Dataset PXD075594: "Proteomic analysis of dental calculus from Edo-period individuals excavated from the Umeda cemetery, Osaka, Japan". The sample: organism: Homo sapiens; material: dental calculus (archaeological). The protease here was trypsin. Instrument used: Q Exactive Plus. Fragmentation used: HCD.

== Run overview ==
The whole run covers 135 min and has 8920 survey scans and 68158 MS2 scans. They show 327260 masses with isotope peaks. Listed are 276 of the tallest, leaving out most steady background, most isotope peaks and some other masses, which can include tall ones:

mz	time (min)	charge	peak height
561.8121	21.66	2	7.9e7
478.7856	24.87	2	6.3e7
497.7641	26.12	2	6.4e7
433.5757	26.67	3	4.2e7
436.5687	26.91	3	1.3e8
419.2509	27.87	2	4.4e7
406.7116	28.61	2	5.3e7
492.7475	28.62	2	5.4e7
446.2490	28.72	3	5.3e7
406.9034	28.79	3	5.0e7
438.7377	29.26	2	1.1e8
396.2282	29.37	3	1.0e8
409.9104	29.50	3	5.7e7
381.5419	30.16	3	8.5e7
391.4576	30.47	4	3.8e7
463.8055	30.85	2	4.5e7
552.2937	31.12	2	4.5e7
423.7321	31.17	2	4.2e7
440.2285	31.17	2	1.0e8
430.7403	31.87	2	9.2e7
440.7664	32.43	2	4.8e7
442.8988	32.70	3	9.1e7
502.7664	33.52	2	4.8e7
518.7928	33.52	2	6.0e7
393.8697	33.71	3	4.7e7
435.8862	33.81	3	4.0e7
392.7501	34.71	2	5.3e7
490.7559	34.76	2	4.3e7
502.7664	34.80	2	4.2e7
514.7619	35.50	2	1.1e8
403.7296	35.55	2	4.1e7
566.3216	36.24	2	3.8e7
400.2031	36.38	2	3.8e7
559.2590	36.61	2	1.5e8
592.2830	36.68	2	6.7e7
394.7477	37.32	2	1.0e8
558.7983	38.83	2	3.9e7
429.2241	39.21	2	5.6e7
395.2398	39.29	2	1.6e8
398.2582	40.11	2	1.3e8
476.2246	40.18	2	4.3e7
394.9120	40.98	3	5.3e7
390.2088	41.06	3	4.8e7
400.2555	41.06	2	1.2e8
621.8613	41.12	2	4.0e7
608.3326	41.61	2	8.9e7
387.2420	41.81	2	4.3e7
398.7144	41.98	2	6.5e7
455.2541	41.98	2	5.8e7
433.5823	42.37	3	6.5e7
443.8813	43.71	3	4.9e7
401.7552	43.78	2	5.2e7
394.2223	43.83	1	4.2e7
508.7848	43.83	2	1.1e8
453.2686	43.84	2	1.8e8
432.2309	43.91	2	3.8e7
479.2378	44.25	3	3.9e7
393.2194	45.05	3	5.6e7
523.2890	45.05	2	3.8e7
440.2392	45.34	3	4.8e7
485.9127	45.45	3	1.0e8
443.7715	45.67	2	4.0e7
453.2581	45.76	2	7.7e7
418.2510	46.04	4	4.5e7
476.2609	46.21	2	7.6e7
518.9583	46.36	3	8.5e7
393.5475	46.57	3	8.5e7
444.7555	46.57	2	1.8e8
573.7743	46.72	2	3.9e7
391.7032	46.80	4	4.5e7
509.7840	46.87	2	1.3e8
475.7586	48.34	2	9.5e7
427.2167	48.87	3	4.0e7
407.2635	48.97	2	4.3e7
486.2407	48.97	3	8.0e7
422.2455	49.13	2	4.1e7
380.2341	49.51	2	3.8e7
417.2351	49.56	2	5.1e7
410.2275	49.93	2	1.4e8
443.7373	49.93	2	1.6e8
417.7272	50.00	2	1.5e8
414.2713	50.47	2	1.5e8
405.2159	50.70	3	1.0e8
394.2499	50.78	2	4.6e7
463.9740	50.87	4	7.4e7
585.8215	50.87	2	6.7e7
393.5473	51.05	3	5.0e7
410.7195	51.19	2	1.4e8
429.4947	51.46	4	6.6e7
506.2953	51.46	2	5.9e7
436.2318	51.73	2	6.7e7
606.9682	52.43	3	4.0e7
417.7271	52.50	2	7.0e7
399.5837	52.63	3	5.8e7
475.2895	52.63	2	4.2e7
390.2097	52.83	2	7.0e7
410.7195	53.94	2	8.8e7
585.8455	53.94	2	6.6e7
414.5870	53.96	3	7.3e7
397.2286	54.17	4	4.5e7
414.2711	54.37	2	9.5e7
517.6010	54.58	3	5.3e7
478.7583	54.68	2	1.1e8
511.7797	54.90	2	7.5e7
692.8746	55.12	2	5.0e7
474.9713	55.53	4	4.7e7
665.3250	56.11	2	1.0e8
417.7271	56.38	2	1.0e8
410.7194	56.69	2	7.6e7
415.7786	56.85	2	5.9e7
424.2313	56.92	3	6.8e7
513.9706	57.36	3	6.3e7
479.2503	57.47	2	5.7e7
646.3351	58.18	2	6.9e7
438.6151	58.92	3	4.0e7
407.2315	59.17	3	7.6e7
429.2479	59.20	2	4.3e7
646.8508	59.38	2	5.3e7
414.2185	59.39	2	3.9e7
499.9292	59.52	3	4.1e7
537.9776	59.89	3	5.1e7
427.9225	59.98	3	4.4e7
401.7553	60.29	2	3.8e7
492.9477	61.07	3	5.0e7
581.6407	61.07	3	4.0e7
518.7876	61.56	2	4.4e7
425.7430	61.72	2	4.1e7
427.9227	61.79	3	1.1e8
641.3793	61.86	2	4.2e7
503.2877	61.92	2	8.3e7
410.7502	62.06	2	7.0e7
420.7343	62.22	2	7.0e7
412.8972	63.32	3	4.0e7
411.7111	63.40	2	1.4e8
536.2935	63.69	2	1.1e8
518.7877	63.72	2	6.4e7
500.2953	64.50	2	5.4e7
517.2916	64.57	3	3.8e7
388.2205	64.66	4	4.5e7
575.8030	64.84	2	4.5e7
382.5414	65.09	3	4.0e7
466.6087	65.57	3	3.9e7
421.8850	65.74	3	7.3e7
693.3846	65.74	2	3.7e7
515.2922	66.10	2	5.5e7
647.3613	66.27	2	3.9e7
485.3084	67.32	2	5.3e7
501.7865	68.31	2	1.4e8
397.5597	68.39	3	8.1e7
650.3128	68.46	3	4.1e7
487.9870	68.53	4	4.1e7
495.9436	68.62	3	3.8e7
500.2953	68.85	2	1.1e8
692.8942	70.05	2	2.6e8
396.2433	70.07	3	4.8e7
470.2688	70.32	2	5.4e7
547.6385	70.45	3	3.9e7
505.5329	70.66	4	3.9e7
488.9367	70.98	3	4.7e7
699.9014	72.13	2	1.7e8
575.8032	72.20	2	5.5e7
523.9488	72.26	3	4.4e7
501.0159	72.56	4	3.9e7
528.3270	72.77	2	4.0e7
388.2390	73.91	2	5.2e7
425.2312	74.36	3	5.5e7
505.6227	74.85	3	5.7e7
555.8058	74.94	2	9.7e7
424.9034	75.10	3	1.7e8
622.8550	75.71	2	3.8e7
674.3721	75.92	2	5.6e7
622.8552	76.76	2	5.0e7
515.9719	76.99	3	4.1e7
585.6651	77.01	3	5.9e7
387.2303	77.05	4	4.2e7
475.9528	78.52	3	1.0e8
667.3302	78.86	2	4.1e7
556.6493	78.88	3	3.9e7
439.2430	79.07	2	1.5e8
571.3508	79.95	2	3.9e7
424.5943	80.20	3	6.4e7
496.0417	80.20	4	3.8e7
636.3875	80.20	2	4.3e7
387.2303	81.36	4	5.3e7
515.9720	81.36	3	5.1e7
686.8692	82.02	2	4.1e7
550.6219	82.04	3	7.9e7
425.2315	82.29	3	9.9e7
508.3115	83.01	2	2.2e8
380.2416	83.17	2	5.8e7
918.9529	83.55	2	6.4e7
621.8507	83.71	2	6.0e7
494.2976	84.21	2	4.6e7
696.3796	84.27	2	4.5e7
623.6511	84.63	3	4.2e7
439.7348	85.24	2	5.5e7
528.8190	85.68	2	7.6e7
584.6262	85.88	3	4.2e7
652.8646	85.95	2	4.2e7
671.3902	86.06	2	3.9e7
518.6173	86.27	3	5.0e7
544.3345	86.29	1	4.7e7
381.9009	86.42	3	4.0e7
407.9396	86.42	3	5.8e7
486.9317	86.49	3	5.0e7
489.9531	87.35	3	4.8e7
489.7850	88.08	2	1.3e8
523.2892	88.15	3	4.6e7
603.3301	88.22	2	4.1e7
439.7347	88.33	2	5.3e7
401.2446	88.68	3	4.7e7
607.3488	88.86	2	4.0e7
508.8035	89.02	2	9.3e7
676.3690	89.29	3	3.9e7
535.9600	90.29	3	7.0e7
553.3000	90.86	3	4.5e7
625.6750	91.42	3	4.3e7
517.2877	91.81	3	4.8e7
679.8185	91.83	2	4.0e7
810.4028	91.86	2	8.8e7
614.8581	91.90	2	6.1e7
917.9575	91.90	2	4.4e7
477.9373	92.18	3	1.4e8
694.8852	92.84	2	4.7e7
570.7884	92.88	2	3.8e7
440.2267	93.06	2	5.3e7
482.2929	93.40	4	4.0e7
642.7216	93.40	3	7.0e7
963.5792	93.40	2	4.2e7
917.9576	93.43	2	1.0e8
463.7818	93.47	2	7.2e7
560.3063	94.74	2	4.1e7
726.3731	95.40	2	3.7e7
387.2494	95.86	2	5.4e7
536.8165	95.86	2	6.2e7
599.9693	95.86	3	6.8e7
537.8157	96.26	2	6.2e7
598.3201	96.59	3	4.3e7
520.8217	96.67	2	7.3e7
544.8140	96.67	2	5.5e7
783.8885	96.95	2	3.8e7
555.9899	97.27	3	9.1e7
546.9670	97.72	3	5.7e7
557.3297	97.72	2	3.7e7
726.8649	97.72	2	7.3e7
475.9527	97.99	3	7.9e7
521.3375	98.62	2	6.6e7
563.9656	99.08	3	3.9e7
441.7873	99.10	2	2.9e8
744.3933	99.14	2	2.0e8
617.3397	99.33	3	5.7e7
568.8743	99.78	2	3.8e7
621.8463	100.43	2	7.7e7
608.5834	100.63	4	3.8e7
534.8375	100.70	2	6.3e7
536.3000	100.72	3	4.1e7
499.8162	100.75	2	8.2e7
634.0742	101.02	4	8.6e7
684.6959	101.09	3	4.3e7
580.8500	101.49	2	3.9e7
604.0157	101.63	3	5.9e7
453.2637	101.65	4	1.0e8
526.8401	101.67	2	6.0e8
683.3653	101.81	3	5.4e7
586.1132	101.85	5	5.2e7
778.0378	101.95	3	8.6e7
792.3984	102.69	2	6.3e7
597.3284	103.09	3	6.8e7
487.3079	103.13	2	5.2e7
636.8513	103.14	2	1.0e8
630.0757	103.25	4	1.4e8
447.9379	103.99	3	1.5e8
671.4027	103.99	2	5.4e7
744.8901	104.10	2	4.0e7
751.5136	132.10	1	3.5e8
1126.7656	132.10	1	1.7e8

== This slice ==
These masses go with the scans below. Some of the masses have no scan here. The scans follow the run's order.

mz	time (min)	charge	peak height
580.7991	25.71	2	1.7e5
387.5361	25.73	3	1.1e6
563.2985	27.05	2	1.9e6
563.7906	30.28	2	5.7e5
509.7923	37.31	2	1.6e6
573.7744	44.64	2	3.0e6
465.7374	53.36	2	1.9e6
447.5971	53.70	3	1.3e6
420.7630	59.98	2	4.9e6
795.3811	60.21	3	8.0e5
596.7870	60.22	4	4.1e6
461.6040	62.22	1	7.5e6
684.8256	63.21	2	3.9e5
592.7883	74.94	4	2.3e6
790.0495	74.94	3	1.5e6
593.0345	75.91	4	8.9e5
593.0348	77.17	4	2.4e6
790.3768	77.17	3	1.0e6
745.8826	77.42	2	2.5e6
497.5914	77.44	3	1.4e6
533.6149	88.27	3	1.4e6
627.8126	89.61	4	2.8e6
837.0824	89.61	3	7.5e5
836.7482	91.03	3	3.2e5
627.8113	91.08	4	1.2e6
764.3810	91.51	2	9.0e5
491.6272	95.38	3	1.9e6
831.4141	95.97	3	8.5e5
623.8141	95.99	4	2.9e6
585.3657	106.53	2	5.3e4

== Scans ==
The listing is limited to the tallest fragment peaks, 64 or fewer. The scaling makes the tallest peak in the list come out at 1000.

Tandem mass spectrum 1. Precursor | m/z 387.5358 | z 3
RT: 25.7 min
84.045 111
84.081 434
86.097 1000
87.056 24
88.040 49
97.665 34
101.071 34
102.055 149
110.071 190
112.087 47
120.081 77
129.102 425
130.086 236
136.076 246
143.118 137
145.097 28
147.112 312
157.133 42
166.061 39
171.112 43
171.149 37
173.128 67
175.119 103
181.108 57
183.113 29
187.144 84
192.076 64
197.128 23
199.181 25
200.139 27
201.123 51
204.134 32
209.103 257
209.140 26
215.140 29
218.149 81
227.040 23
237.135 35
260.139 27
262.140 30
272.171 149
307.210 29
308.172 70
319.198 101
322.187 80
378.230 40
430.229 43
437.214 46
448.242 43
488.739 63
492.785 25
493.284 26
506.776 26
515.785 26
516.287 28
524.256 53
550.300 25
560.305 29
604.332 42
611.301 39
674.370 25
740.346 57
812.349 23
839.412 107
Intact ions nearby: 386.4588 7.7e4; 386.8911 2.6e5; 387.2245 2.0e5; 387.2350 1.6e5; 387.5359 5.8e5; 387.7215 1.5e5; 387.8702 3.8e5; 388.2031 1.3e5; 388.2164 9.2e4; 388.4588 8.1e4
Matched peaks: y1 +K (147.112), y2 +A (218.149), y3 +T (319.198), y4 +E (448.242), y5 +Y (611.301), y6 +E (740.346), y7 +V (839.412), y8^2 +H (488.739), y9^2 +A (524.256), b3 +IAH (322.187), b5 +VE (550.300), y1-H2O (129.102), y1-NH3 (130.086), y2-H2O (200.139), y2-NH3 (201.123), y4-H2O (430.229), a2 (157.133), int AH-CO (181.108), int AH (209.103), int HV-CO (209.140), int HV (237.135), int AHV (308.172), int AHVE (437.214), imm. E-H2O (84.045), imm. K-NH3 (84.081), imm. L/I (86.097), imm. E (102.055), imm. H (110.071), imm. Y (136.076)
Call: IAHVEYETAK (0.99)

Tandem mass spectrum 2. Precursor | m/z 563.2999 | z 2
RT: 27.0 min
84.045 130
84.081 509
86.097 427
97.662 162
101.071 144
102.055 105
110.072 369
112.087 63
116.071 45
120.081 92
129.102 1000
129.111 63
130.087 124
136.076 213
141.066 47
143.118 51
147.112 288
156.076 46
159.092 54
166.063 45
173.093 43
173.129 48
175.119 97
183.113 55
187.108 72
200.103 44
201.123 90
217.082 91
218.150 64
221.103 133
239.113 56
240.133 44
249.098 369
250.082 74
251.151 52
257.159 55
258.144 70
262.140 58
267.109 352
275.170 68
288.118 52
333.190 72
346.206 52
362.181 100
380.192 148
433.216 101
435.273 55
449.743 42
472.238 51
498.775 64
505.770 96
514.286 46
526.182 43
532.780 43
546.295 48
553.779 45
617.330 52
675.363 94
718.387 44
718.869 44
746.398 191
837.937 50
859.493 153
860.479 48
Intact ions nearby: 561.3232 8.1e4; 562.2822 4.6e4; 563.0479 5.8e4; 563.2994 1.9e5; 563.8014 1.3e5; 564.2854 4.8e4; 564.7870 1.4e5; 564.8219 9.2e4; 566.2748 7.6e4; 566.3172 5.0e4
Matched peaks: y1 +K (147.112), y2 +Q (275.170), y3 +A (346.206), y6 +ISE (675.363), y7 +A (746.398), y8 +L (859.493), y9^2 +H (498.775), b2 +EH (267.109), b3 +L (380.192), y1-H2O (129.102), y1-NH3 (130.087), y2-H2O (257.159), y2-NH3 (258.144), b2-H2O (249.098), b3-H2O (362.181), b4-H2O (433.216), b5-H2O (546.295), a1 (102.055), a2 (239.113), int IS-CO (173.129), int IS-H2O (183.113), int AQ (200.103), int IS (201.123), int SE (217.082), int HL (251.151), int SEA (288.118), int HLAI (435.273), imm. E-H2O (84.045), imm. K-NH3 (84.081), imm. L/I (86.097), imm. Q (101.071), imm. H (110.072)
Call: EHLAISEAQK (0.95)

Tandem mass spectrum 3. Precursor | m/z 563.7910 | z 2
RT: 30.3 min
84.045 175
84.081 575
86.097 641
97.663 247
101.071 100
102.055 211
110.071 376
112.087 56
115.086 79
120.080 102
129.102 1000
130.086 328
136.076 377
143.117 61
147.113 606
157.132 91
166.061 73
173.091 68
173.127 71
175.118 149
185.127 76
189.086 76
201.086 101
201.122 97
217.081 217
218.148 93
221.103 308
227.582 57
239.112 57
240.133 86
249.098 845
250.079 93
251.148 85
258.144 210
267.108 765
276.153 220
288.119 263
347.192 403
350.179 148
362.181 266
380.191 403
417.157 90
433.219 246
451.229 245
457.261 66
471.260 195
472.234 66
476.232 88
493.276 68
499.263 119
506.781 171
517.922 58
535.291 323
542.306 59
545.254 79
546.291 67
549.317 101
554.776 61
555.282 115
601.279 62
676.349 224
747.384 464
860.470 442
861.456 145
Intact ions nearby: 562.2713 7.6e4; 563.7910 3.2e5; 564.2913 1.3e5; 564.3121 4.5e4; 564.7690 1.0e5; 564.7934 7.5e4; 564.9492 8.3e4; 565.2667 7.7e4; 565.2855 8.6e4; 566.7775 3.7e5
Compared with scan 2, this peptide measures about 0.98 Da heavier. Recurring here: scan 2's b2, b3 and y1. Shifted by that mass: scan 2's y2 to 276.153, y3 to 347.192, y6 to 676.349, y7 to 747.384, y8 to 860.470.
Matched peaks: y1 +K (147.113), y2 +Q(+0.98) (276.153), y3 +A (347.192), y4 +E (476.232), y6 +IS (676.349), y7 +A (747.384), y8 +L (860.470), y9^2 +H (499.263), b2 +EH (267.108), b3 +L (380.191), b4 +A (451.229), y1-H2O (129.102), y1-NH3 (130.086), y2-H2O (258.144), y5-H2O (545.254), b2-H2O (249.098), b3-H2O (362.181), b4-H2O (433.219), a1 (102.055), a2 (239.112), p-NH3^2 (555.282), int LA-CO (157.132), int EA-CO (173.091), int IS-CO (173.127), int LA (185.127), int SE-CO (189.086), int EA (201.086), int IS (201.122), int SE (217.081), int HL (251.148), int SEA (288.119), int SEAQ(+0.98) (417.157), imm. E-H2O (84.045), imm. K-NH3 (84.081), imm. L/I (86.097), imm. H (110.071)
Call: EHLAISEAQ(+0.98)K (0.99)

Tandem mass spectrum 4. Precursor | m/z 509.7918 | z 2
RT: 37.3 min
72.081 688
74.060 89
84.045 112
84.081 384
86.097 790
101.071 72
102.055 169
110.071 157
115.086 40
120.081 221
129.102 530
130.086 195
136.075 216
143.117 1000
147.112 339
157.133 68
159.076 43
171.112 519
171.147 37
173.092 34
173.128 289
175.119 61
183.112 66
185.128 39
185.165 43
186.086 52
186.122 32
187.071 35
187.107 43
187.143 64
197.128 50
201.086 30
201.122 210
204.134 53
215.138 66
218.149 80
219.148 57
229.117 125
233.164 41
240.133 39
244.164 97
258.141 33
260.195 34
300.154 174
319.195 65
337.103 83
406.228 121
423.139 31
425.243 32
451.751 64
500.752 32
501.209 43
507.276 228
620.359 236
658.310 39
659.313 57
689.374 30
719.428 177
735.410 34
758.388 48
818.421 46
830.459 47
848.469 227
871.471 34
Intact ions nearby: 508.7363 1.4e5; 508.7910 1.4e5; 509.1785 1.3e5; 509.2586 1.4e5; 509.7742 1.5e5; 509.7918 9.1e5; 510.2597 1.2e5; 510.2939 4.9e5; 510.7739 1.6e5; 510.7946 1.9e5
Matched peaks: y1 +K (147.112), y2 +A (218.149), y3 +T (319.195), y4 +S (406.228), y5 +T (507.276), y6 +I (620.359), y7 +V (719.428), y8 +E (848.469), b2 +AV (171.112), b3 +E (300.154), y1-H2O (129.102), y1-NH3 (130.086), y2-NH3 (201.122), y8-H2O (830.459), a2 (143.117), int TA (173.092), int IT-CO (187.143), int IT-H2O (197.128), int IT (215.138), int VE (229.117), imm. V (72.081), imm. T (74.060), imm. E-H2O (84.045), imm. K-NH3 (84.081), imm. L/I (86.097), imm. E (102.055)
Call: AVEVITSTAK (0.99)

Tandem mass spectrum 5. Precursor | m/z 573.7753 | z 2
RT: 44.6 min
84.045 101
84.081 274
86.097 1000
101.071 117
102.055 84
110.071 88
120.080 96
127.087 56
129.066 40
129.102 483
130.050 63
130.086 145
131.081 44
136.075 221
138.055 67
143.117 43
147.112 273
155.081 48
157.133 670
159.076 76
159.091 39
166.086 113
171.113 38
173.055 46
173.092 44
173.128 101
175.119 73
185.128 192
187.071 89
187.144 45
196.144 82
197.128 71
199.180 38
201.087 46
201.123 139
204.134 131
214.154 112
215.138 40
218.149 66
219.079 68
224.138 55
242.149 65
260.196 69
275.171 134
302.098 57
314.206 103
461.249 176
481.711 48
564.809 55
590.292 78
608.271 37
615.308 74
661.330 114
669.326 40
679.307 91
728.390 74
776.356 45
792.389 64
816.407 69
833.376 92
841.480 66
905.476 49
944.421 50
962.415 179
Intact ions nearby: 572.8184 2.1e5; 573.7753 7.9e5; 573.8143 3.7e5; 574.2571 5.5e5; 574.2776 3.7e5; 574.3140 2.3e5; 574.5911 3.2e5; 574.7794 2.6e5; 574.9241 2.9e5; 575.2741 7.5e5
Matched peaks: y1 +K (147.112), y2 +G (204.134), y3 +A (275.171), y4 +W (461.249), y5 +E (590.292), y6 +A (661.330), y7 +D (776.356), y8 +G (833.376), y9 +E (962.415), y9^2 (481.711), b2 +AL (185.128), y1-H2O (129.102), y1-NH3 (130.086), a2 (157.133), int AG-CO (101.071), int AG (129.066), int EG-CO (159.076), int GD (173.055), int AE-CO (173.092), int EG (187.071), int AE (201.087), int EGD (302.098), imm. E-H2O (84.045), imm. K-NH3 (84.081), imm. L/I (86.097), imm. E (102.055), imm. W (159.091)
Call: ALEGDAEWAGK (0.99)

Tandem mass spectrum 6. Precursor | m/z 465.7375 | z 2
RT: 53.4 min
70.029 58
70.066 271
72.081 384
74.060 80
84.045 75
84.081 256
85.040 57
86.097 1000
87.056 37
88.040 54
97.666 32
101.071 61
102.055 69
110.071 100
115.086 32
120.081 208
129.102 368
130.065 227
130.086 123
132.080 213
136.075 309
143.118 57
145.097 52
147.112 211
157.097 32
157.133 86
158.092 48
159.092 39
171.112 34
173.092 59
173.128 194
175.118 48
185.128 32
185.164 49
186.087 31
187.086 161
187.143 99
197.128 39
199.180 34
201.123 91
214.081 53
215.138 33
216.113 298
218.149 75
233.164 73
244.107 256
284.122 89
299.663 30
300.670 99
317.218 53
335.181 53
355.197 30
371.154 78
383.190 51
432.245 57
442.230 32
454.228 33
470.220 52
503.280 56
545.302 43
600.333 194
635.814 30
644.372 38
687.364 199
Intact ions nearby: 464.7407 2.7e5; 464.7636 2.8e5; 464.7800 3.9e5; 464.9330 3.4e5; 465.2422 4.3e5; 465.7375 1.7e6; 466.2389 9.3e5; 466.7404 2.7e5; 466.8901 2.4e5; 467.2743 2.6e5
Matched peaks: y1 +K (147.112), y2 +A (218.149), y3 +V (317.218), y4 +D (432.245), y5 +A (503.280), y6 +P (600.333), y6^2 (300.670), y7 +S (687.364), b2 +GW (244.107), y1-H2O (129.102), y1-NH3 (130.086), y2-NH3 (201.123), y7-H2O^2 (335.181), a2 (216.113), int PAD (284.122), int SPAD (371.154), int PADV (383.190), int PADVA (454.228), imm. P (70.066), imm. V (72.081), imm. K-NH3 (84.081), imm. D (88.040), imm. W (159.092)
Call: GWSPADVAK (0.99)

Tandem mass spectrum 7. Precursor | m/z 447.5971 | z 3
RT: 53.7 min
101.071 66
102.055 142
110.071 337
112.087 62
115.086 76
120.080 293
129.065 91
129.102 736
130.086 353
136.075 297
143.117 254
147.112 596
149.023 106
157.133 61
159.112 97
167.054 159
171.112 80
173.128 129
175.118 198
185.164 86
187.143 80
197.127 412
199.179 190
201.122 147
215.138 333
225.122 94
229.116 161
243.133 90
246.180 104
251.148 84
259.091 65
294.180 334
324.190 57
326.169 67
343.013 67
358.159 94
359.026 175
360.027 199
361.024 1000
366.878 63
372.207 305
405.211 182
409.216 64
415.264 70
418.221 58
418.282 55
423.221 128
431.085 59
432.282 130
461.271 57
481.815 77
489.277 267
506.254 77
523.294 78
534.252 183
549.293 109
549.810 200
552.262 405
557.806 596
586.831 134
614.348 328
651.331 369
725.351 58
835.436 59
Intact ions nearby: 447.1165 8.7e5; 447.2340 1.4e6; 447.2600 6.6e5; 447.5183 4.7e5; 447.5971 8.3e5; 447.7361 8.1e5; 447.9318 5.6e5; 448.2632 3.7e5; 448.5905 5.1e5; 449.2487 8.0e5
Matched peaks: y1 +R (175.118), y3 +YA (409.216), y8^2 (489.277), y9^2 +H (557.806), y9^3 (372.207), y10^2 +L (614.348), y9-NH3^2 (549.293), a2 (199.179), imm. E (102.055), imm. H (110.071), imm. R-NH3 (112.087), imm. Y (136.075)
Call: ILHLRAVEYAR (0.80)

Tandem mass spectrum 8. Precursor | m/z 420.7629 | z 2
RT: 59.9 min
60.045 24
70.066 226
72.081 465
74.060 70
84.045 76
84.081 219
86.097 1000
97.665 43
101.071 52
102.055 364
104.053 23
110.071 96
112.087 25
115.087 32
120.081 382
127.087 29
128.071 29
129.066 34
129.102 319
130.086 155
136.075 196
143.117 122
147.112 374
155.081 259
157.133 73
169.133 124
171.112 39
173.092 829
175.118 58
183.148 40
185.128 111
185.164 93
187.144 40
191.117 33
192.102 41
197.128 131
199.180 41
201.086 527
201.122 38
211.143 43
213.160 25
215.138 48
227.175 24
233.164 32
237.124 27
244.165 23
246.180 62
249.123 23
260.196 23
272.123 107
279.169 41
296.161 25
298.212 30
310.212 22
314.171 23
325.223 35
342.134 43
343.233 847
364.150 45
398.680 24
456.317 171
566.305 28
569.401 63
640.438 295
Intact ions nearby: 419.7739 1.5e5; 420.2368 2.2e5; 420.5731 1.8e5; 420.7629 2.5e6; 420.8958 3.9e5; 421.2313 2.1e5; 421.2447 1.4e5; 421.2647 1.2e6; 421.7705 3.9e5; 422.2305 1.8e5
Matched peaks: y1 +K (147.112), y2 +V (246.180), y3 +P (343.233), y4 +L (456.317), y5 +L (569.401), y6 +A (640.438), b2 +AE (201.086), b3 +A (272.123), y1-H2O (129.102), y1-NH3 (130.086), y3-H2O (325.223), a2 (173.092), int AL-CO (157.133), int PV-CO (169.133), int LP-CO (183.148), int AL (185.128), int PV (197.128), int LL-CO (199.180), int LP (211.143), int LL (227.175), int EAL-H2O (296.161), int ALL (298.212), int LPV (310.212), int EAL (314.171), imm. P (70.066), imm. V (72.081), imm. E-H2O (84.045), imm. K-NH3 (84.081), imm. L/I (86.097), imm. E (102.055)
Call: AEALLPVK (0.99)

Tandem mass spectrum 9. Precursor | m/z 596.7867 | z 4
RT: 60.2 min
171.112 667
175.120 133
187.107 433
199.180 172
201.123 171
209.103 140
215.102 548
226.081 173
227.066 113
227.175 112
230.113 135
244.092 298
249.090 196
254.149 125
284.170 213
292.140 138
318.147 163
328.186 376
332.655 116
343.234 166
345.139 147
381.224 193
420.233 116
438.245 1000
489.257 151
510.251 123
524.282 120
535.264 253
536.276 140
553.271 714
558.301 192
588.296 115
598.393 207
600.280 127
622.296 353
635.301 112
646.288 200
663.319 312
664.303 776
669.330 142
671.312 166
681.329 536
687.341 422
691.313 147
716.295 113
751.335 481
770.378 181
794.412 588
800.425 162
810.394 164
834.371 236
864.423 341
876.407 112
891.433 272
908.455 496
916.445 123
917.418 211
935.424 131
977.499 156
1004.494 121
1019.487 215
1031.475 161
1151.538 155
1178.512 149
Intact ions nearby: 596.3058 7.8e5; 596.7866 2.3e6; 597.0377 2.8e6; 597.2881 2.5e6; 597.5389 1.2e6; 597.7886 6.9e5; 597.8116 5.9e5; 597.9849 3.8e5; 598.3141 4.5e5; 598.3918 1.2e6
Matched peaks: y2 +HK (284.170), y3 +P (381.224), y4 +G (438.245), y5 +D (553.271), y6 +Q (681.329), y7 +L (794.412), y8 +N (908.455), y10 +DQ (1151.538), y15^2 (876.407), y16^3 +I (622.296), b2 +GL (171.112), b3 +M(+15.99) (318.147), b7 (770.378), b9 +AY (1004.494), y4-H2O (420.233), y5-H2O (535.264), y6-H2O (663.319), y6-NH3 (664.303), y6-NH3^2 (332.655), y8-NH3 (891.433), y9-NH3 (1019.487), y9-NH3^2 (510.251), b3-CH4SO (254.149), int HA (209.103), int TQ (230.113), int QD (244.092), int M(+15.99)T (249.090), int GPH (292.140), int TQD (345.139)
Call: GLM(+15.99)TTIHAYTQDQNLQDGPHK (0.99)

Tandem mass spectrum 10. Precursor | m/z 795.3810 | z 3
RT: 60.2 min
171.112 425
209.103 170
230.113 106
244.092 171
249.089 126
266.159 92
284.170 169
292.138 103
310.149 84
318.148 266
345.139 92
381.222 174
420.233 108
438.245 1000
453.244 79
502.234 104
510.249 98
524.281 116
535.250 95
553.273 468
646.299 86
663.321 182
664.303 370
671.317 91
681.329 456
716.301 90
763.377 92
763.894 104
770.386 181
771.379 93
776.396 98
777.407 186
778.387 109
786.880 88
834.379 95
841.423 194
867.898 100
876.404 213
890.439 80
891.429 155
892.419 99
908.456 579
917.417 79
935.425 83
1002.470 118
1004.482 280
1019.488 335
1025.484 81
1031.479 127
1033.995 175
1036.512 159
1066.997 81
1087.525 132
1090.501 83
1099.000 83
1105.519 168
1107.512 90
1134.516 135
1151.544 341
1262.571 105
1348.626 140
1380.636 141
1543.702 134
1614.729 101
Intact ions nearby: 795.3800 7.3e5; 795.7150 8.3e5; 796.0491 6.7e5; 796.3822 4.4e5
Same neutral mass as scan 9, at another charge and at about the same time. Shared peaks include scan 9's y2, y3, y4, y5, y6, y8, y10 and y15^2.
Matched peaks: y2 +HK (284.170), y3 +P (381.222), y4 +G (438.245), y5 +D (553.273), y6 +Q (681.329), y8 +NL (908.456), y9 +Q (1036.512), y10 +D (1151.544), y12 +TQ (1380.636), y13 +Y (1543.702), y14 +A (1614.729), y15^2 +H (876.404), y18^2 +TTI (1033.995), y19^2 +M(+15.99) (1107.512), b2 +GL (171.112), b3 +M(+15.99) (318.148), b7 (770.386), b8 +A (841.423), b9 +Y (1004.482), b10 +T (1105.519), b12 +QD (1348.626), b18^2 (1002.470), y2-H2O (266.159), y4-H2O (420.233), y6-H2O (663.321), y6-NH3 (664.303), y7-H2O (776.396), y8-H2O (890.439), y8-NH3 (891.429), y9-NH3 (1019.488), y9-NH3^2 (510.249), y10-NH3 (1134.516), y11-NH3 (1262.571), y15-NH3^2 (867.898), y18-NH3^2 (1025.484), y19-NH3^2 (1099.000), b5-H2O (502.234), b10-H2O (1087.525), int HA (209.103), int TQ (230.113), int QD (244.092), int M(+15.99)T (249.089), int GPH (292.138), int TQD (345.139), int TTIH (453.244)
Call: GLM(+15.99)TTIHAYTQDQNLQDGPHK (0.99)

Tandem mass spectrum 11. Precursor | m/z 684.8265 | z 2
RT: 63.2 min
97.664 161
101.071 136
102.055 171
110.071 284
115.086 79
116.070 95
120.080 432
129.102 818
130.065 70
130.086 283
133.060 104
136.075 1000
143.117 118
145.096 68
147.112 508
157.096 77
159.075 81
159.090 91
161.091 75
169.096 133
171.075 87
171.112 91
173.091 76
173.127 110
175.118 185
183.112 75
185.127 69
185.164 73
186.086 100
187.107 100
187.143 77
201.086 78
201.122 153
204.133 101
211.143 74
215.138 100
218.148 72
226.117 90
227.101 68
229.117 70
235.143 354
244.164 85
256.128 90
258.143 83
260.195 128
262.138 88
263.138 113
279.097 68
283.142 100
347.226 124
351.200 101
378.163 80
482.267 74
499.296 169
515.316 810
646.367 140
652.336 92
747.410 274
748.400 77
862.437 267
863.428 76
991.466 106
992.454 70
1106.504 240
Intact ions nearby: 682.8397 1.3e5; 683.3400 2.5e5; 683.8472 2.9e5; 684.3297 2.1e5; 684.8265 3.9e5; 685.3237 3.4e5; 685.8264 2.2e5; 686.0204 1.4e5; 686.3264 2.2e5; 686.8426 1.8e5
Matched peaks: y1 +R (175.118), y4 +PQV (499.296), y5 +F (646.367), y6 +T (747.410), y7 +N(+0.98) (862.437), y9 +DE (1106.504), b2 +VY (263.138), b3 +D (378.163), y4-NH3 (482.267), a2 (235.143), imm. Q (101.071), imm. E (102.055), imm. F (120.080), imm. Y (136.075)
Call: VYDEN(+0.98)TFPQVR (0.99)

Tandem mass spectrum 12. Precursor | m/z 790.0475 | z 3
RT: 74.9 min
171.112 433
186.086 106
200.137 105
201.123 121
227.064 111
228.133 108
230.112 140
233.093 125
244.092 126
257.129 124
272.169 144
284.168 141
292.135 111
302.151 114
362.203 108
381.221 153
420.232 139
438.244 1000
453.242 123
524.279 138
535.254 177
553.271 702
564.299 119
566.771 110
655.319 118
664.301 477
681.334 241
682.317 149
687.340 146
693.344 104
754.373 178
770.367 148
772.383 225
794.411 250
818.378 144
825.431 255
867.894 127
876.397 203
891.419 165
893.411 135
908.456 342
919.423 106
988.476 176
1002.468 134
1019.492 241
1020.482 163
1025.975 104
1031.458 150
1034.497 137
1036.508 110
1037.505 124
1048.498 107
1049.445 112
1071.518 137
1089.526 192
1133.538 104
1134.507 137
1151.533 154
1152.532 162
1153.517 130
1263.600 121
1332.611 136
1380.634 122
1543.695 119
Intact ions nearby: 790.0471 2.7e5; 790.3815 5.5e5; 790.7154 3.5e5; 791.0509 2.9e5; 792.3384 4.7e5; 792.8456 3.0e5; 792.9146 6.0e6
Compared with scan 9, the neutral mass is about 16.00 Da lighter. The peaks in common include scan 9's y3, y4, y5, y6, y7, y8, y10 and y15^2. Moved by the same mass: that scan's b3 to 302.151, b7 to 754.373, b9 to 988.476.
Matched peaks: y2 +HK (284.168), y3 +P (381.221), y4 +G (438.244), y5 +D (553.271), y6 +Q (681.334), y7 +L (794.411), y8 +N (908.456), y9 +Q (1036.508), y10 +D (1151.533), y12 +TQ (1380.634), y13 +Y (1543.695), y15^2 +HA (876.397), b2 +GL (171.112), b3 +M (302.151), b7 (754.373), b8 +A (825.431), b9 +Y (988.476), b10 +T (1089.526), b12 +QD (1332.611), y4-H2O (420.232), y5-H2O (535.254), y6-NH3 (664.301), y8-NH3 (891.419), y9-NH3 (1019.492), y10-H2O (1133.538), y10-NH3 (1134.507), y12-NH3^2 (682.317), y15-NH3^2 (867.894), b10-H2O (1071.518), int NL-CO (200.137), int NL (228.133), int TQ (230.112), int MT (233.093), int QD (244.092), int GPH (292.135), int TTIH (453.242), y9 isotope (1037.505), y10 isotope (1152.532)
Call: GLMTTIHAYTQDQNLQDGPHK (0.99)

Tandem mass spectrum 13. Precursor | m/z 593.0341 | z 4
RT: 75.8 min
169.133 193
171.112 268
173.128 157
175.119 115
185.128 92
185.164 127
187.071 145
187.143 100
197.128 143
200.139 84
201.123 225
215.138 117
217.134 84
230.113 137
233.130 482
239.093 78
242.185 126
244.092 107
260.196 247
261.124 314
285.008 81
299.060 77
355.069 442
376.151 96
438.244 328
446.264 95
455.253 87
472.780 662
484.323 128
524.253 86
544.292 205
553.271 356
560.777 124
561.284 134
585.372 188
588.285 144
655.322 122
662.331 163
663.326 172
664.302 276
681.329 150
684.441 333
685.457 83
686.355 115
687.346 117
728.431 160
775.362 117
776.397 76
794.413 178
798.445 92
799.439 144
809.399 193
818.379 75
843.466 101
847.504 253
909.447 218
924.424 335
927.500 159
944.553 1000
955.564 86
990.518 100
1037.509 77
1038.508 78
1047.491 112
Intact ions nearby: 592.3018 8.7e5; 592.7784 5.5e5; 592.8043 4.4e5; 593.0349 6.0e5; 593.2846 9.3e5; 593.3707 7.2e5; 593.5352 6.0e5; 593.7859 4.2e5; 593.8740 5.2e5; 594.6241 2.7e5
Compared with scan 12, the neutral mass is about 0.99 Da heavier. Shared peaks include scan 12's b2, y4, y5, y6 and y7. Shifted by that mass: scan 12's y8 to 909.447.
Matched peaks: y4 (438.244), y5 +D (553.271), y6 +Q (681.329), y7 +L (794.413), y8 +N(+0.98) (909.447), b2 +GL (171.112), y6-NH3 (664.302), y7-H2O (776.397)
Call: GLMTTIHAYTQDQN(+0.98)LQDGPHK (0.75) / GLMTTIHAYTQDQ(+0.98)NLQDGPHK (0.05)
Localization is not certain.

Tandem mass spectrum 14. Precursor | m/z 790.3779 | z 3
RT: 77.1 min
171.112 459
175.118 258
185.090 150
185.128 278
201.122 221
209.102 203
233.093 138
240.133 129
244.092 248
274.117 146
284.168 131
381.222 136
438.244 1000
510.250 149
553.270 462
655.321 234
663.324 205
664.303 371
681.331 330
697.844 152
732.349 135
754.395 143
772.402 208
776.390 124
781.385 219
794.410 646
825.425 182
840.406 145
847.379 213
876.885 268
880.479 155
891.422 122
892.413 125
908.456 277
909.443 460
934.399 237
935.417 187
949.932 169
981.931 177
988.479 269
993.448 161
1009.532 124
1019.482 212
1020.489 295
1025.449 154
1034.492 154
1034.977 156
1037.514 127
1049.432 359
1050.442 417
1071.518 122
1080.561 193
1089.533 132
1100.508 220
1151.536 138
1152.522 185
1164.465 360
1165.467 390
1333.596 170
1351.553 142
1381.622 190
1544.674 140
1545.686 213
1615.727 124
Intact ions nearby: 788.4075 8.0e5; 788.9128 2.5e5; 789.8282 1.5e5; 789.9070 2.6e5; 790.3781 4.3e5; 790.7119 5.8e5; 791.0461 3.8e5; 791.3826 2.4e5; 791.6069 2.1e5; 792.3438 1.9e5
Compared with scan 12, this peptide measures about 0.99 Da heavier. The peaks in common include that scan's y2, y3, y4, y5, y6, y7, y8 and y10. Moved by the same mass, divided by the ion's charge: that scan's b12 to 1333.596, y12 to 1381.622, y13 to 1544.674, y15^2 to 876.885.
Matched peaks: y2 +HK (284.168), y3 +P (381.222), y4 +G (438.244), y5 +D (553.270), y6 +Q (681.331), y7 +L (794.410), y8 +N (908.456), y10 +DQ (1151.536), y12 +TQ(+0.98) (1381.622), y13 +Y (1544.674), y14 +A (1615.727), y15^2 +H (876.885), y18^2 +TTI (1034.492), b2 +GL (171.112), b7 (754.395), b8 +A (825.425), b9 +Y (988.479), b10 +T (1089.533), b12 +Q(+0.98)D (1333.596), y6-H2O (663.324), y6-NH3 (664.303), y7-H2O (776.390), y8-NH3 (891.422), y9-NH3 (1019.482), y9-NH3^2 (510.250), b10-H2O (1071.518), b19-NH3^2 (1034.977), int HA (209.102), int MT (233.093), int DQ (244.092), y13 isotope (1545.686)
Call: GLMTTIHAYTQ(+0.98)DQNLQDGPHK (0.80) / GLMTTIHAYTQDQ(+0.98)NLQDGPHK (0.10) / GLMTTIHAYTQDQN(+0.98)LQDGPHK (0.05)
Localization is not certain.

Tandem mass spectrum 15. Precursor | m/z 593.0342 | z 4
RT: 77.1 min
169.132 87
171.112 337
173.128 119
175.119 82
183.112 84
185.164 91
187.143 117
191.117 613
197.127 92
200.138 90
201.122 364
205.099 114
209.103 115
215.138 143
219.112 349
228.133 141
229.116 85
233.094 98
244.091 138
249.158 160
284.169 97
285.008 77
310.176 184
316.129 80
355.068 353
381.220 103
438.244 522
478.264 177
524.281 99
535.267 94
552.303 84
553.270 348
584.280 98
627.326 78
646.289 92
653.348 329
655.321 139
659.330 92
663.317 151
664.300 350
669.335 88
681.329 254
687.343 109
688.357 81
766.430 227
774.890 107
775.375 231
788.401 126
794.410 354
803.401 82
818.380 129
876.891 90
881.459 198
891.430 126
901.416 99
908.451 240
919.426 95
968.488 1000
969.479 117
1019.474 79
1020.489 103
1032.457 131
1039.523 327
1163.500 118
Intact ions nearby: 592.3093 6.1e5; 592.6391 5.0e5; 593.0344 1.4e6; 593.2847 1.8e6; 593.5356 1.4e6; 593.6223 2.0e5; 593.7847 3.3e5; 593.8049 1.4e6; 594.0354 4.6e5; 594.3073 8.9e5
Compared with scan 12, this peptide measures about 0.99 Da heavier. Recurring here: scan 12's b2, y2, y3, y4, y5, y6, y7 and y8. Moved by the same mass, divided by the ion's charge: that scan's y15^2 to 876.891.
Matched peaks: y2 +HK (284.169), y3 +P (381.220), y3^2 (191.117), y4 +G (438.244), y5 +D (553.270), y6 +Q (681.329), y7 +L (794.410), y8 +N (908.451), y15^2 (876.891), b2 +GL (171.112), y5-H2O (535.267), y6-H2O (663.317), y6-NH3 (664.300), y8-NH3 (891.430), y9-NH3 (1019.474)
Call: GLMTTIHAYTQ(+0.98)DQNLQDGPHK (0.60) / GLMTTIHAYTQDQ(+0.98)NLQDGPHK (0.20)
Localization is not certain.

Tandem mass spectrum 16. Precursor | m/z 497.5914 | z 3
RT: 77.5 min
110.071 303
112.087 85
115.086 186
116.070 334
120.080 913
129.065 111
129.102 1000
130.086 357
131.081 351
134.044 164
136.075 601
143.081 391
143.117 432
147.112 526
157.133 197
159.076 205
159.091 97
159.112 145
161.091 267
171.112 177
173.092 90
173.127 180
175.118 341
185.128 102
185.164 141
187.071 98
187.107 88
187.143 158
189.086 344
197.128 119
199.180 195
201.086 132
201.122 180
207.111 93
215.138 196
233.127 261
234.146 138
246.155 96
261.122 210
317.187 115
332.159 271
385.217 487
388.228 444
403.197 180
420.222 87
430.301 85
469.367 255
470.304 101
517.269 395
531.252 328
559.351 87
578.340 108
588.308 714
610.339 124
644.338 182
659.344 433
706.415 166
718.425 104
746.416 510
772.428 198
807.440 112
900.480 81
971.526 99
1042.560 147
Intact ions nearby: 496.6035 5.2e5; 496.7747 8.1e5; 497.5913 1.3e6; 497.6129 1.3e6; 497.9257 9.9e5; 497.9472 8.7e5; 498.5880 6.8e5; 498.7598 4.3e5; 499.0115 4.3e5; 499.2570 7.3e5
Matched peaks: y1 +R (175.118), y2 +A (246.155), y4 +AA (388.228), y5 +E (517.269), y6 +A (588.308), y7 +A (659.344), y8 +L (772.428), y9 +Q (900.480), y10 +A (971.526), y11 +A (1042.560), b2 +ST (189.086), a2 (161.091), int PYA (332.159), int PYAA (403.197), int PYAAQ (531.252), int PYAAQL (644.338), imm. R-NH3 (112.087), imm. Y (136.075)
Call: STPYAAQLAAEAAAR (0.99)

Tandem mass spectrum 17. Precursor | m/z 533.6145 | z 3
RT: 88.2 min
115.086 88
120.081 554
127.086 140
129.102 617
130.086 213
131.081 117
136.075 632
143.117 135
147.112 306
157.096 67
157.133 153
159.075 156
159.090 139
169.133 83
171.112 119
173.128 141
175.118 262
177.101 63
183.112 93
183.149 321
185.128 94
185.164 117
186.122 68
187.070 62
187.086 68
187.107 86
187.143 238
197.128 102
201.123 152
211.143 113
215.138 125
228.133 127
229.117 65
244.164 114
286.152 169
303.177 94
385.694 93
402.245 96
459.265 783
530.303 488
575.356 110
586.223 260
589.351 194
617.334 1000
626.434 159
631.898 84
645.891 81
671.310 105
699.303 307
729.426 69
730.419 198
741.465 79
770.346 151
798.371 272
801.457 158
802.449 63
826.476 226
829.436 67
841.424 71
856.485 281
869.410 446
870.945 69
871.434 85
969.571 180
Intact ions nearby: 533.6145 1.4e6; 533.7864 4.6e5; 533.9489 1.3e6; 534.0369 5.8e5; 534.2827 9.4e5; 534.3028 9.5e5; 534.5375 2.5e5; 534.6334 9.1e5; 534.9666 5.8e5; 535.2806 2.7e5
Matched peaks: y1 +R (175.118), y2 +Q (303.177), y3 +V (402.245), y4 +G (459.265), y5 +A (530.303), y6 +S (617.334), y7 +L (730.419), y8 +A (801.457), b5 (586.223), b6 +I (699.303), b7 +V (798.371), b8 +A (869.410), y2-NH3 (286.152), b2-H2O (187.086), a2 (177.101), a6 (671.310), int GV-CO (129.102), int SA-CO (131.081), int VA-CO (143.117), int GV (157.096), int AL-CO (157.133), int SA (159.075), int VA (171.112), int LS-CO (173.128), int LS-H2O (183.112), int AL (185.128), int LS (201.123), int VQ (228.133), int DI (229.117), imm. F (120.081)
Call: GFEHDIVALSAGVQR (0.99)

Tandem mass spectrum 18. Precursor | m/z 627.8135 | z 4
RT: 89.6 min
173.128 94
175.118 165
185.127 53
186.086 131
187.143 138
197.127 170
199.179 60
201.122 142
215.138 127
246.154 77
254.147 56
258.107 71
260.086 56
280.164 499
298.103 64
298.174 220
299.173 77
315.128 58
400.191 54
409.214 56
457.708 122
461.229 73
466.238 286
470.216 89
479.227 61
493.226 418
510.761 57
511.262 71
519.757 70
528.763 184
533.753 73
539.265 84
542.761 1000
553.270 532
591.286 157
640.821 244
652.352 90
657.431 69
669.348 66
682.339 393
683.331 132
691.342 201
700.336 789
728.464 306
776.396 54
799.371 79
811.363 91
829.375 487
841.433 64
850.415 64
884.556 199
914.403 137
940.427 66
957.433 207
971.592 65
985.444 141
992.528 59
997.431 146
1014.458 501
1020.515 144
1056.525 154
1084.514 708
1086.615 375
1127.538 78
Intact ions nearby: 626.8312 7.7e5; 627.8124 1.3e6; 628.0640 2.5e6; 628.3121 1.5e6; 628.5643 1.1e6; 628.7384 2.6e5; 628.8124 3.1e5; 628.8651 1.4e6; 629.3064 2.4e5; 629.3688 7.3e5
Matched peaks: y1 +R (175.118), y2 +A (246.154), y3 +Y (409.214), y4 +G (466.238), y5 +S (553.270), y6 +F (700.336), y7 +E (829.375), y8 +Q (957.433), y8^2 (479.227), y9 +G (1014.458), y10 +L (1127.538), b5 (539.265), b6 +L (652.352), b7^2 +M(+15.99) (400.191), b8 +D (914.403), b8^2 (457.708), b9 +A (985.444), b9^2 (493.226), b10 +V (1084.514), b10^2 (542.761), b11^2 +P (591.286), b12^2 +V (640.821), b13^2 +T (691.342), b13^3 (461.229), b15^2 +LG (776.396), y7-H2O (811.363), y8-H2O^2 (470.216), y9-NH3 (997.431), b8-CH4SO (850.415), b10-CH4SO (1020.515), b10-H2O^2 (533.753), int VT-CO (173.128), int GQ (186.086), int TL-CO (187.143), int VP (197.127), int VT (201.122), int TL (215.138), int QE (258.107), int PVT-H2O (280.164), int PVT (298.174), int GQE (315.128)
Call: SGRTHLM(+15.99)DAVPVTLGQEFSGYAR (0.99)

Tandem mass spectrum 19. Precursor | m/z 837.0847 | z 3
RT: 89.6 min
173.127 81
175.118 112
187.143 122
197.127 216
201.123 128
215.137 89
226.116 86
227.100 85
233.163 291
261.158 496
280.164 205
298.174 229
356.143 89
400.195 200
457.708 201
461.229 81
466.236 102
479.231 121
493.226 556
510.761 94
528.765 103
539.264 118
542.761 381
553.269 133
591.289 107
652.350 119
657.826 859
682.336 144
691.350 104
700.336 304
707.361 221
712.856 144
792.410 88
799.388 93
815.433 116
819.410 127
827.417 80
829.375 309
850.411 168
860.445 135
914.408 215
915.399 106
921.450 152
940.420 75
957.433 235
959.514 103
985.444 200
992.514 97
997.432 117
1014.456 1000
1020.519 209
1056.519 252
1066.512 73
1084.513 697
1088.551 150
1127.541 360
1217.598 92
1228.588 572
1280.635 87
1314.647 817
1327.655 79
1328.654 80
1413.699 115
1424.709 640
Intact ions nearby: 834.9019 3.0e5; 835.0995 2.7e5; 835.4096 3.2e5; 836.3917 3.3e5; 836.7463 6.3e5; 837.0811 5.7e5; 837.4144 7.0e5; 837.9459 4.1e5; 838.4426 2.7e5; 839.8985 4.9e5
Matched peaks: y1 +R (175.118), y4 +GYA (466.236), y5 +S (553.269), y6 +F (700.336), y7 +E (829.375), y8 +Q (957.433), y9 +G (1014.456), y10 +L (1127.541), y11 +T (1228.588), y12 +V (1327.655), y13 +P (1424.709), y13^2 (712.856), b5 (539.264), b6 +L (652.350), b7 +M(+15.99) (799.388), b7^2 (400.195), b8 +D (914.408), b8^2 (457.708), b9 +A (985.444), b9^2 (493.226), b10 +V (1084.513), b10^2 (542.761), b11^2 +P (591.289), b12 +V (1280.635), b13^2 +T (691.350), y9-NH3 (997.432), b8-CH4SO (850.411), b9-CH4SO (921.450), b10-CH4SO (1020.519), b10-H2O (1066.512), a10 (1056.519), int VT-CO (173.127), int TL-CO (187.143), int VP (197.127), int VT (201.123), int TL (215.137), int PVT-H2O (280.164), int PVT (298.174), y12 isotope (1328.654)
Call: SGRTHLM(+15.99)DAVPVTLGQEFSGYAR as its M+1 isotope (0.99)

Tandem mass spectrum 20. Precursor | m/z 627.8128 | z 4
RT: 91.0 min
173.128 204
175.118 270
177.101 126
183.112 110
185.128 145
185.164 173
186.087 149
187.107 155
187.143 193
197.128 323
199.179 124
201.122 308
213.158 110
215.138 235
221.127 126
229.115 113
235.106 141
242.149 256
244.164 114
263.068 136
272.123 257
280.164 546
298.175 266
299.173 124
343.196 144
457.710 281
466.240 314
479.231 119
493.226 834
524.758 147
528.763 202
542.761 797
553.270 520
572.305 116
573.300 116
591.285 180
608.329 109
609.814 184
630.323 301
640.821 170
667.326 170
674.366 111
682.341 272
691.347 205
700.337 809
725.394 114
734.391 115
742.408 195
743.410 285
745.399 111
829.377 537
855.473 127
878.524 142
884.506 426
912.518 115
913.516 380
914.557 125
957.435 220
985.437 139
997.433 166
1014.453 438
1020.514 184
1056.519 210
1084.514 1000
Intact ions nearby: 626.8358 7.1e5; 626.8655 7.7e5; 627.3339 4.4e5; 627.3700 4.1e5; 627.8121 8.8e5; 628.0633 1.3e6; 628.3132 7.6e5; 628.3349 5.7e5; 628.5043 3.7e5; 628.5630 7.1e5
Same precursor as scan 18. Recurring here: that scan's y1, y4, y5, y6, y7, y8, y8^2 and y9.
Matched peaks: y1 +R (175.118), y4 +GYA (466.240), y5 +S (553.270), y6 +F (700.337), y7 +E (829.377), y8 +Q (957.435), y8^2 (479.231), y9 +G (1014.453), b8^2 (457.710), b9 +A (985.437), b9^2 (493.226), b10 +V (1084.514), b10^2 (542.761), b11^2 +P (591.285), b12^2 +V (640.821), b13^2 +T (691.347), y9-NH3 (997.433), b10-CH4SO (1020.514), b13-H2O^2 (682.341), a10 (1056.519), int VT-CO (173.128), int VT-H2O (183.112), int GQ (186.087), int TL-CO (187.143), int VP (197.128), int VT (201.122), int TL (215.138), int FS (235.106), int M(+15.99)D (263.068), int PVT-H2O (280.164), int PVT (298.175)
Call: SGRTHLM(+15.99)DAVPVTLGQEFSGYAR (0.99)

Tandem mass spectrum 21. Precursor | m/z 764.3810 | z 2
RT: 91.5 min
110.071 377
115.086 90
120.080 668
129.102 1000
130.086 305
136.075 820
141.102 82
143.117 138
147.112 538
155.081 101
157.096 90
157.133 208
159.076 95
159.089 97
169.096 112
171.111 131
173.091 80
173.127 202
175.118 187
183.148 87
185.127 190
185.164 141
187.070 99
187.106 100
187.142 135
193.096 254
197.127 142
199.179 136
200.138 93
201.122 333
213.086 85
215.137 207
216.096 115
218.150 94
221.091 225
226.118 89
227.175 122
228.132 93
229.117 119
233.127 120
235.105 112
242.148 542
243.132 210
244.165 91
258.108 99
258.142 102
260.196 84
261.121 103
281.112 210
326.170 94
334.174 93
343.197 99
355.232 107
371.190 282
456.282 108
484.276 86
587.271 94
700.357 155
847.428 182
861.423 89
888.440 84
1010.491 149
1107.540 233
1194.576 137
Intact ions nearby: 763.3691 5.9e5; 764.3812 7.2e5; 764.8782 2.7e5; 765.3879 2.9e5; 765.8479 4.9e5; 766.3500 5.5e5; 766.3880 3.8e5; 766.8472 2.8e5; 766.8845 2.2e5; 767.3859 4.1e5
Matched peaks: y1 +K (147.112), y5 (587.271), y6 +I (700.357), y7 +F (847.428), y8 +Y (1010.491), y9 +P (1107.540), y10 +S (1194.576), b2 +GY (221.091), b3 +L (334.174), y1-H2O (129.102), y1-NH3 (130.086), a2 (193.096), imm. F (120.080), imm. Y (136.075)
Call: GYLSPYFINNPDK (0.99)

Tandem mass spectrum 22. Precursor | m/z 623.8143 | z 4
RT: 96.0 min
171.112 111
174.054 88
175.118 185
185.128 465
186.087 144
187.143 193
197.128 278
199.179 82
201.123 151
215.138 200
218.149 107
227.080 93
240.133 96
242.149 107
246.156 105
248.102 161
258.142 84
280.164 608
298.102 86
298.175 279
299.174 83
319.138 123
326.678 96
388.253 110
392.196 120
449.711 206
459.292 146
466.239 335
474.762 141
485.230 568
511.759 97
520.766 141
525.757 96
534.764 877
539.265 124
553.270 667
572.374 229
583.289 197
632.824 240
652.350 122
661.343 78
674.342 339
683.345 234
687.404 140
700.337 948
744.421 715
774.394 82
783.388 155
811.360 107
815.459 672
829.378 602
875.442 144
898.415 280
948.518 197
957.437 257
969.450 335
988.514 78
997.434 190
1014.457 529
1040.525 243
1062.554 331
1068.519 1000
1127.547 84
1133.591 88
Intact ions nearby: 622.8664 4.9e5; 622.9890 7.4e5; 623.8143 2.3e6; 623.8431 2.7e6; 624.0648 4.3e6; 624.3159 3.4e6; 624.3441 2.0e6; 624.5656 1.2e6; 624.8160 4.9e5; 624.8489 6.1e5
Against scan 20, the neutral mass is about 15.99 Da lighter. Recurring here: scan 20's y1, y4, y5, y6, y7, y8 and y9. Shifted by that mass, divided by the ion's charge: scan 20's b8^2 to 449.711, b9 to 969.450, b9^2 to 485.230, b10 to 1068.519, b10^2 to 534.764.
Matched peaks: y1 +R (175.118), y2 +A (246.156), y4 +GY (466.239), y5 +S (553.270), y6 +F (700.337), y7 +E (829.378), y8 +Q (957.437), y9 +G (1014.457), y10 +L (1127.547), b5 (539.265), b6 +L (652.350), b6^2 (326.678), b7 +M (783.388), b7^2 (392.196), b8 +D (898.415), b8^2 (449.711), b9 +A (969.450), b9^2 (485.230), b10 +V (1068.519), b10^2 (534.764), b11^2 +P (583.289), b12^2 +V (632.824), b13^2 +T (683.345), y9-NH3 (997.434), b10-H2O^2 (525.757), b13-H2O^2 (674.342), a10 (1040.525), int AV (171.112), int GQ (186.087), int TL-CO (187.143), int VP (197.128), int VT (201.123), int TL (215.138), int PVT-H2O (280.164), int PVT (298.175)
Call: SGRTHLMDAVPVTLGQEFSGYAR (0.99)

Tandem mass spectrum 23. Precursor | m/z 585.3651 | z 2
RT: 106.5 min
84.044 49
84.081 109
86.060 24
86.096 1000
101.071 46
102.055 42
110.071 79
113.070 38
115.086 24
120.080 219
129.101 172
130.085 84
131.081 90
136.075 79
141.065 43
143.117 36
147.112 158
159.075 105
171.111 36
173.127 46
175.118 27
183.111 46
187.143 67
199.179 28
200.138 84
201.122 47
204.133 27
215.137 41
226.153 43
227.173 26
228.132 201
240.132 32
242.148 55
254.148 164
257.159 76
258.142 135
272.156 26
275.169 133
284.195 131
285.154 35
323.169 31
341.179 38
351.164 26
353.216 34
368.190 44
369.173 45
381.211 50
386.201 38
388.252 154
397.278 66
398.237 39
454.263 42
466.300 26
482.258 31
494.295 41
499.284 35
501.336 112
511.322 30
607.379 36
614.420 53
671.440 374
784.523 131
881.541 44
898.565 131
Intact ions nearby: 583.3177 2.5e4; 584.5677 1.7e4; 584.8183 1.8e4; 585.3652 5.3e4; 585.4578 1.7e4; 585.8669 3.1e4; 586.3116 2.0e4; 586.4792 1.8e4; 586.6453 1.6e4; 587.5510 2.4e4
Matched peaks: y1 +K (147.112), y2 +Q (275.169), y3 +L (388.252), y4 +L (501.336), y5 +L (614.420), y6 +G (671.440), y7 +L (784.523), y8 +N (898.565), b2 +GT (159.075), b3 +L (272.156), b4 +N (386.201), b5 +L (499.284), y1-H2O (129.101), y1-NH3 (130.085), y2-H2O (257.159), y2-NH3 (258.142), y8-NH3 (881.541), b2-H2O (141.065), b3-H2O (254.148), b4-H2O (368.190), b4-NH3 (369.173), b5-NH3 (482.258), a2 (131.081), int LG-CO (143.117), int LG (171.111), int TL-CO (187.143), int LL-CO (199.179), int LN-CO (200.138), int TL (215.137), int LL (227.173), int LN (228.132), int LQ (242.148), int LGL (284.195), int NLG (285.154), int LGLL (397.278), int LNLG (398.237), imm. Q-NH3 (84.044), imm. K-NH3 (84.081), imm. L/I (86.096), imm. Q (101.071)
Call: GTLNLGLLLQK (0.99)

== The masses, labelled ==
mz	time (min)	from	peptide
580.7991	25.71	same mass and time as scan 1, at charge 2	IAHVEYETAK
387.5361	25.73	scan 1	IAHVEYETAK
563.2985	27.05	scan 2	EHLAISEAQK
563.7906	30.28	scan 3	EHLAISEAQ(+0.98)K
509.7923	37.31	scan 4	AVEVITSTAK
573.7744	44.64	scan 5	ALEGDAEWAGK
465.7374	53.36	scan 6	GWSPADVAK
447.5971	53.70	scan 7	ILHLRAVEYAR (uncertain)
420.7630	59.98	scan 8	AEALLPVK
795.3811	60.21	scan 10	GLM(+15.99)TTIHAYTQDQNLQDGPHK
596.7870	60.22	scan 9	GLM(+15.99)TTIHAYTQDQNLQDGPHK
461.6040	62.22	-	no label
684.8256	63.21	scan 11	VYDEN(+0.98)TFPQVR
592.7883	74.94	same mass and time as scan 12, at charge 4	GLMTTIHAYTQDQNLQDGPHK
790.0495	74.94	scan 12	GLMTTIHAYTQDQNLQDGPHK
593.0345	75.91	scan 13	GLMTTIHAYTQDQN(+0.98)LQDGPHK (site uncertain)
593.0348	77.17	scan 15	GLMTTIHAYTQ(+0.98)DQNLQDGPHK (uncertain)
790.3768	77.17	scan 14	GLMTTIHAYTQ(+0.98)DQNLQDGPHK (site uncertain)
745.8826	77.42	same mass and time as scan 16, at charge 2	STPYAAQLAAEAAAR
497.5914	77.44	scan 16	STPYAAQLAAEAAAR
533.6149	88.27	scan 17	GFEHDIVALSAGVQR
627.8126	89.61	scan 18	SGRTHLM(+15.99)DAVPVTLGQEFSGYAR
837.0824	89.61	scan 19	SGRTHLM(+15.99)DAVPVTLGQEFSGYAR as its M+1 isotope
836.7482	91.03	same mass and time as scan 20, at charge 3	SGRTHLM(+15.99)DAVPVTLGQEFSGYAR
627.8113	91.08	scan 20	SGRTHLM(+15.99)DAVPVTLGQEFSGYAR
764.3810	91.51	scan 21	GYLSPYFINNPDK
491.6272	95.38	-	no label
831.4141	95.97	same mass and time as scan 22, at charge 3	SGRTHLMDAVPVTLGQEFSGYAR
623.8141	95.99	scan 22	SGRTHLMDAVPVTLGQEFSGYAR
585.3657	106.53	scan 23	GTLNLGLLLQK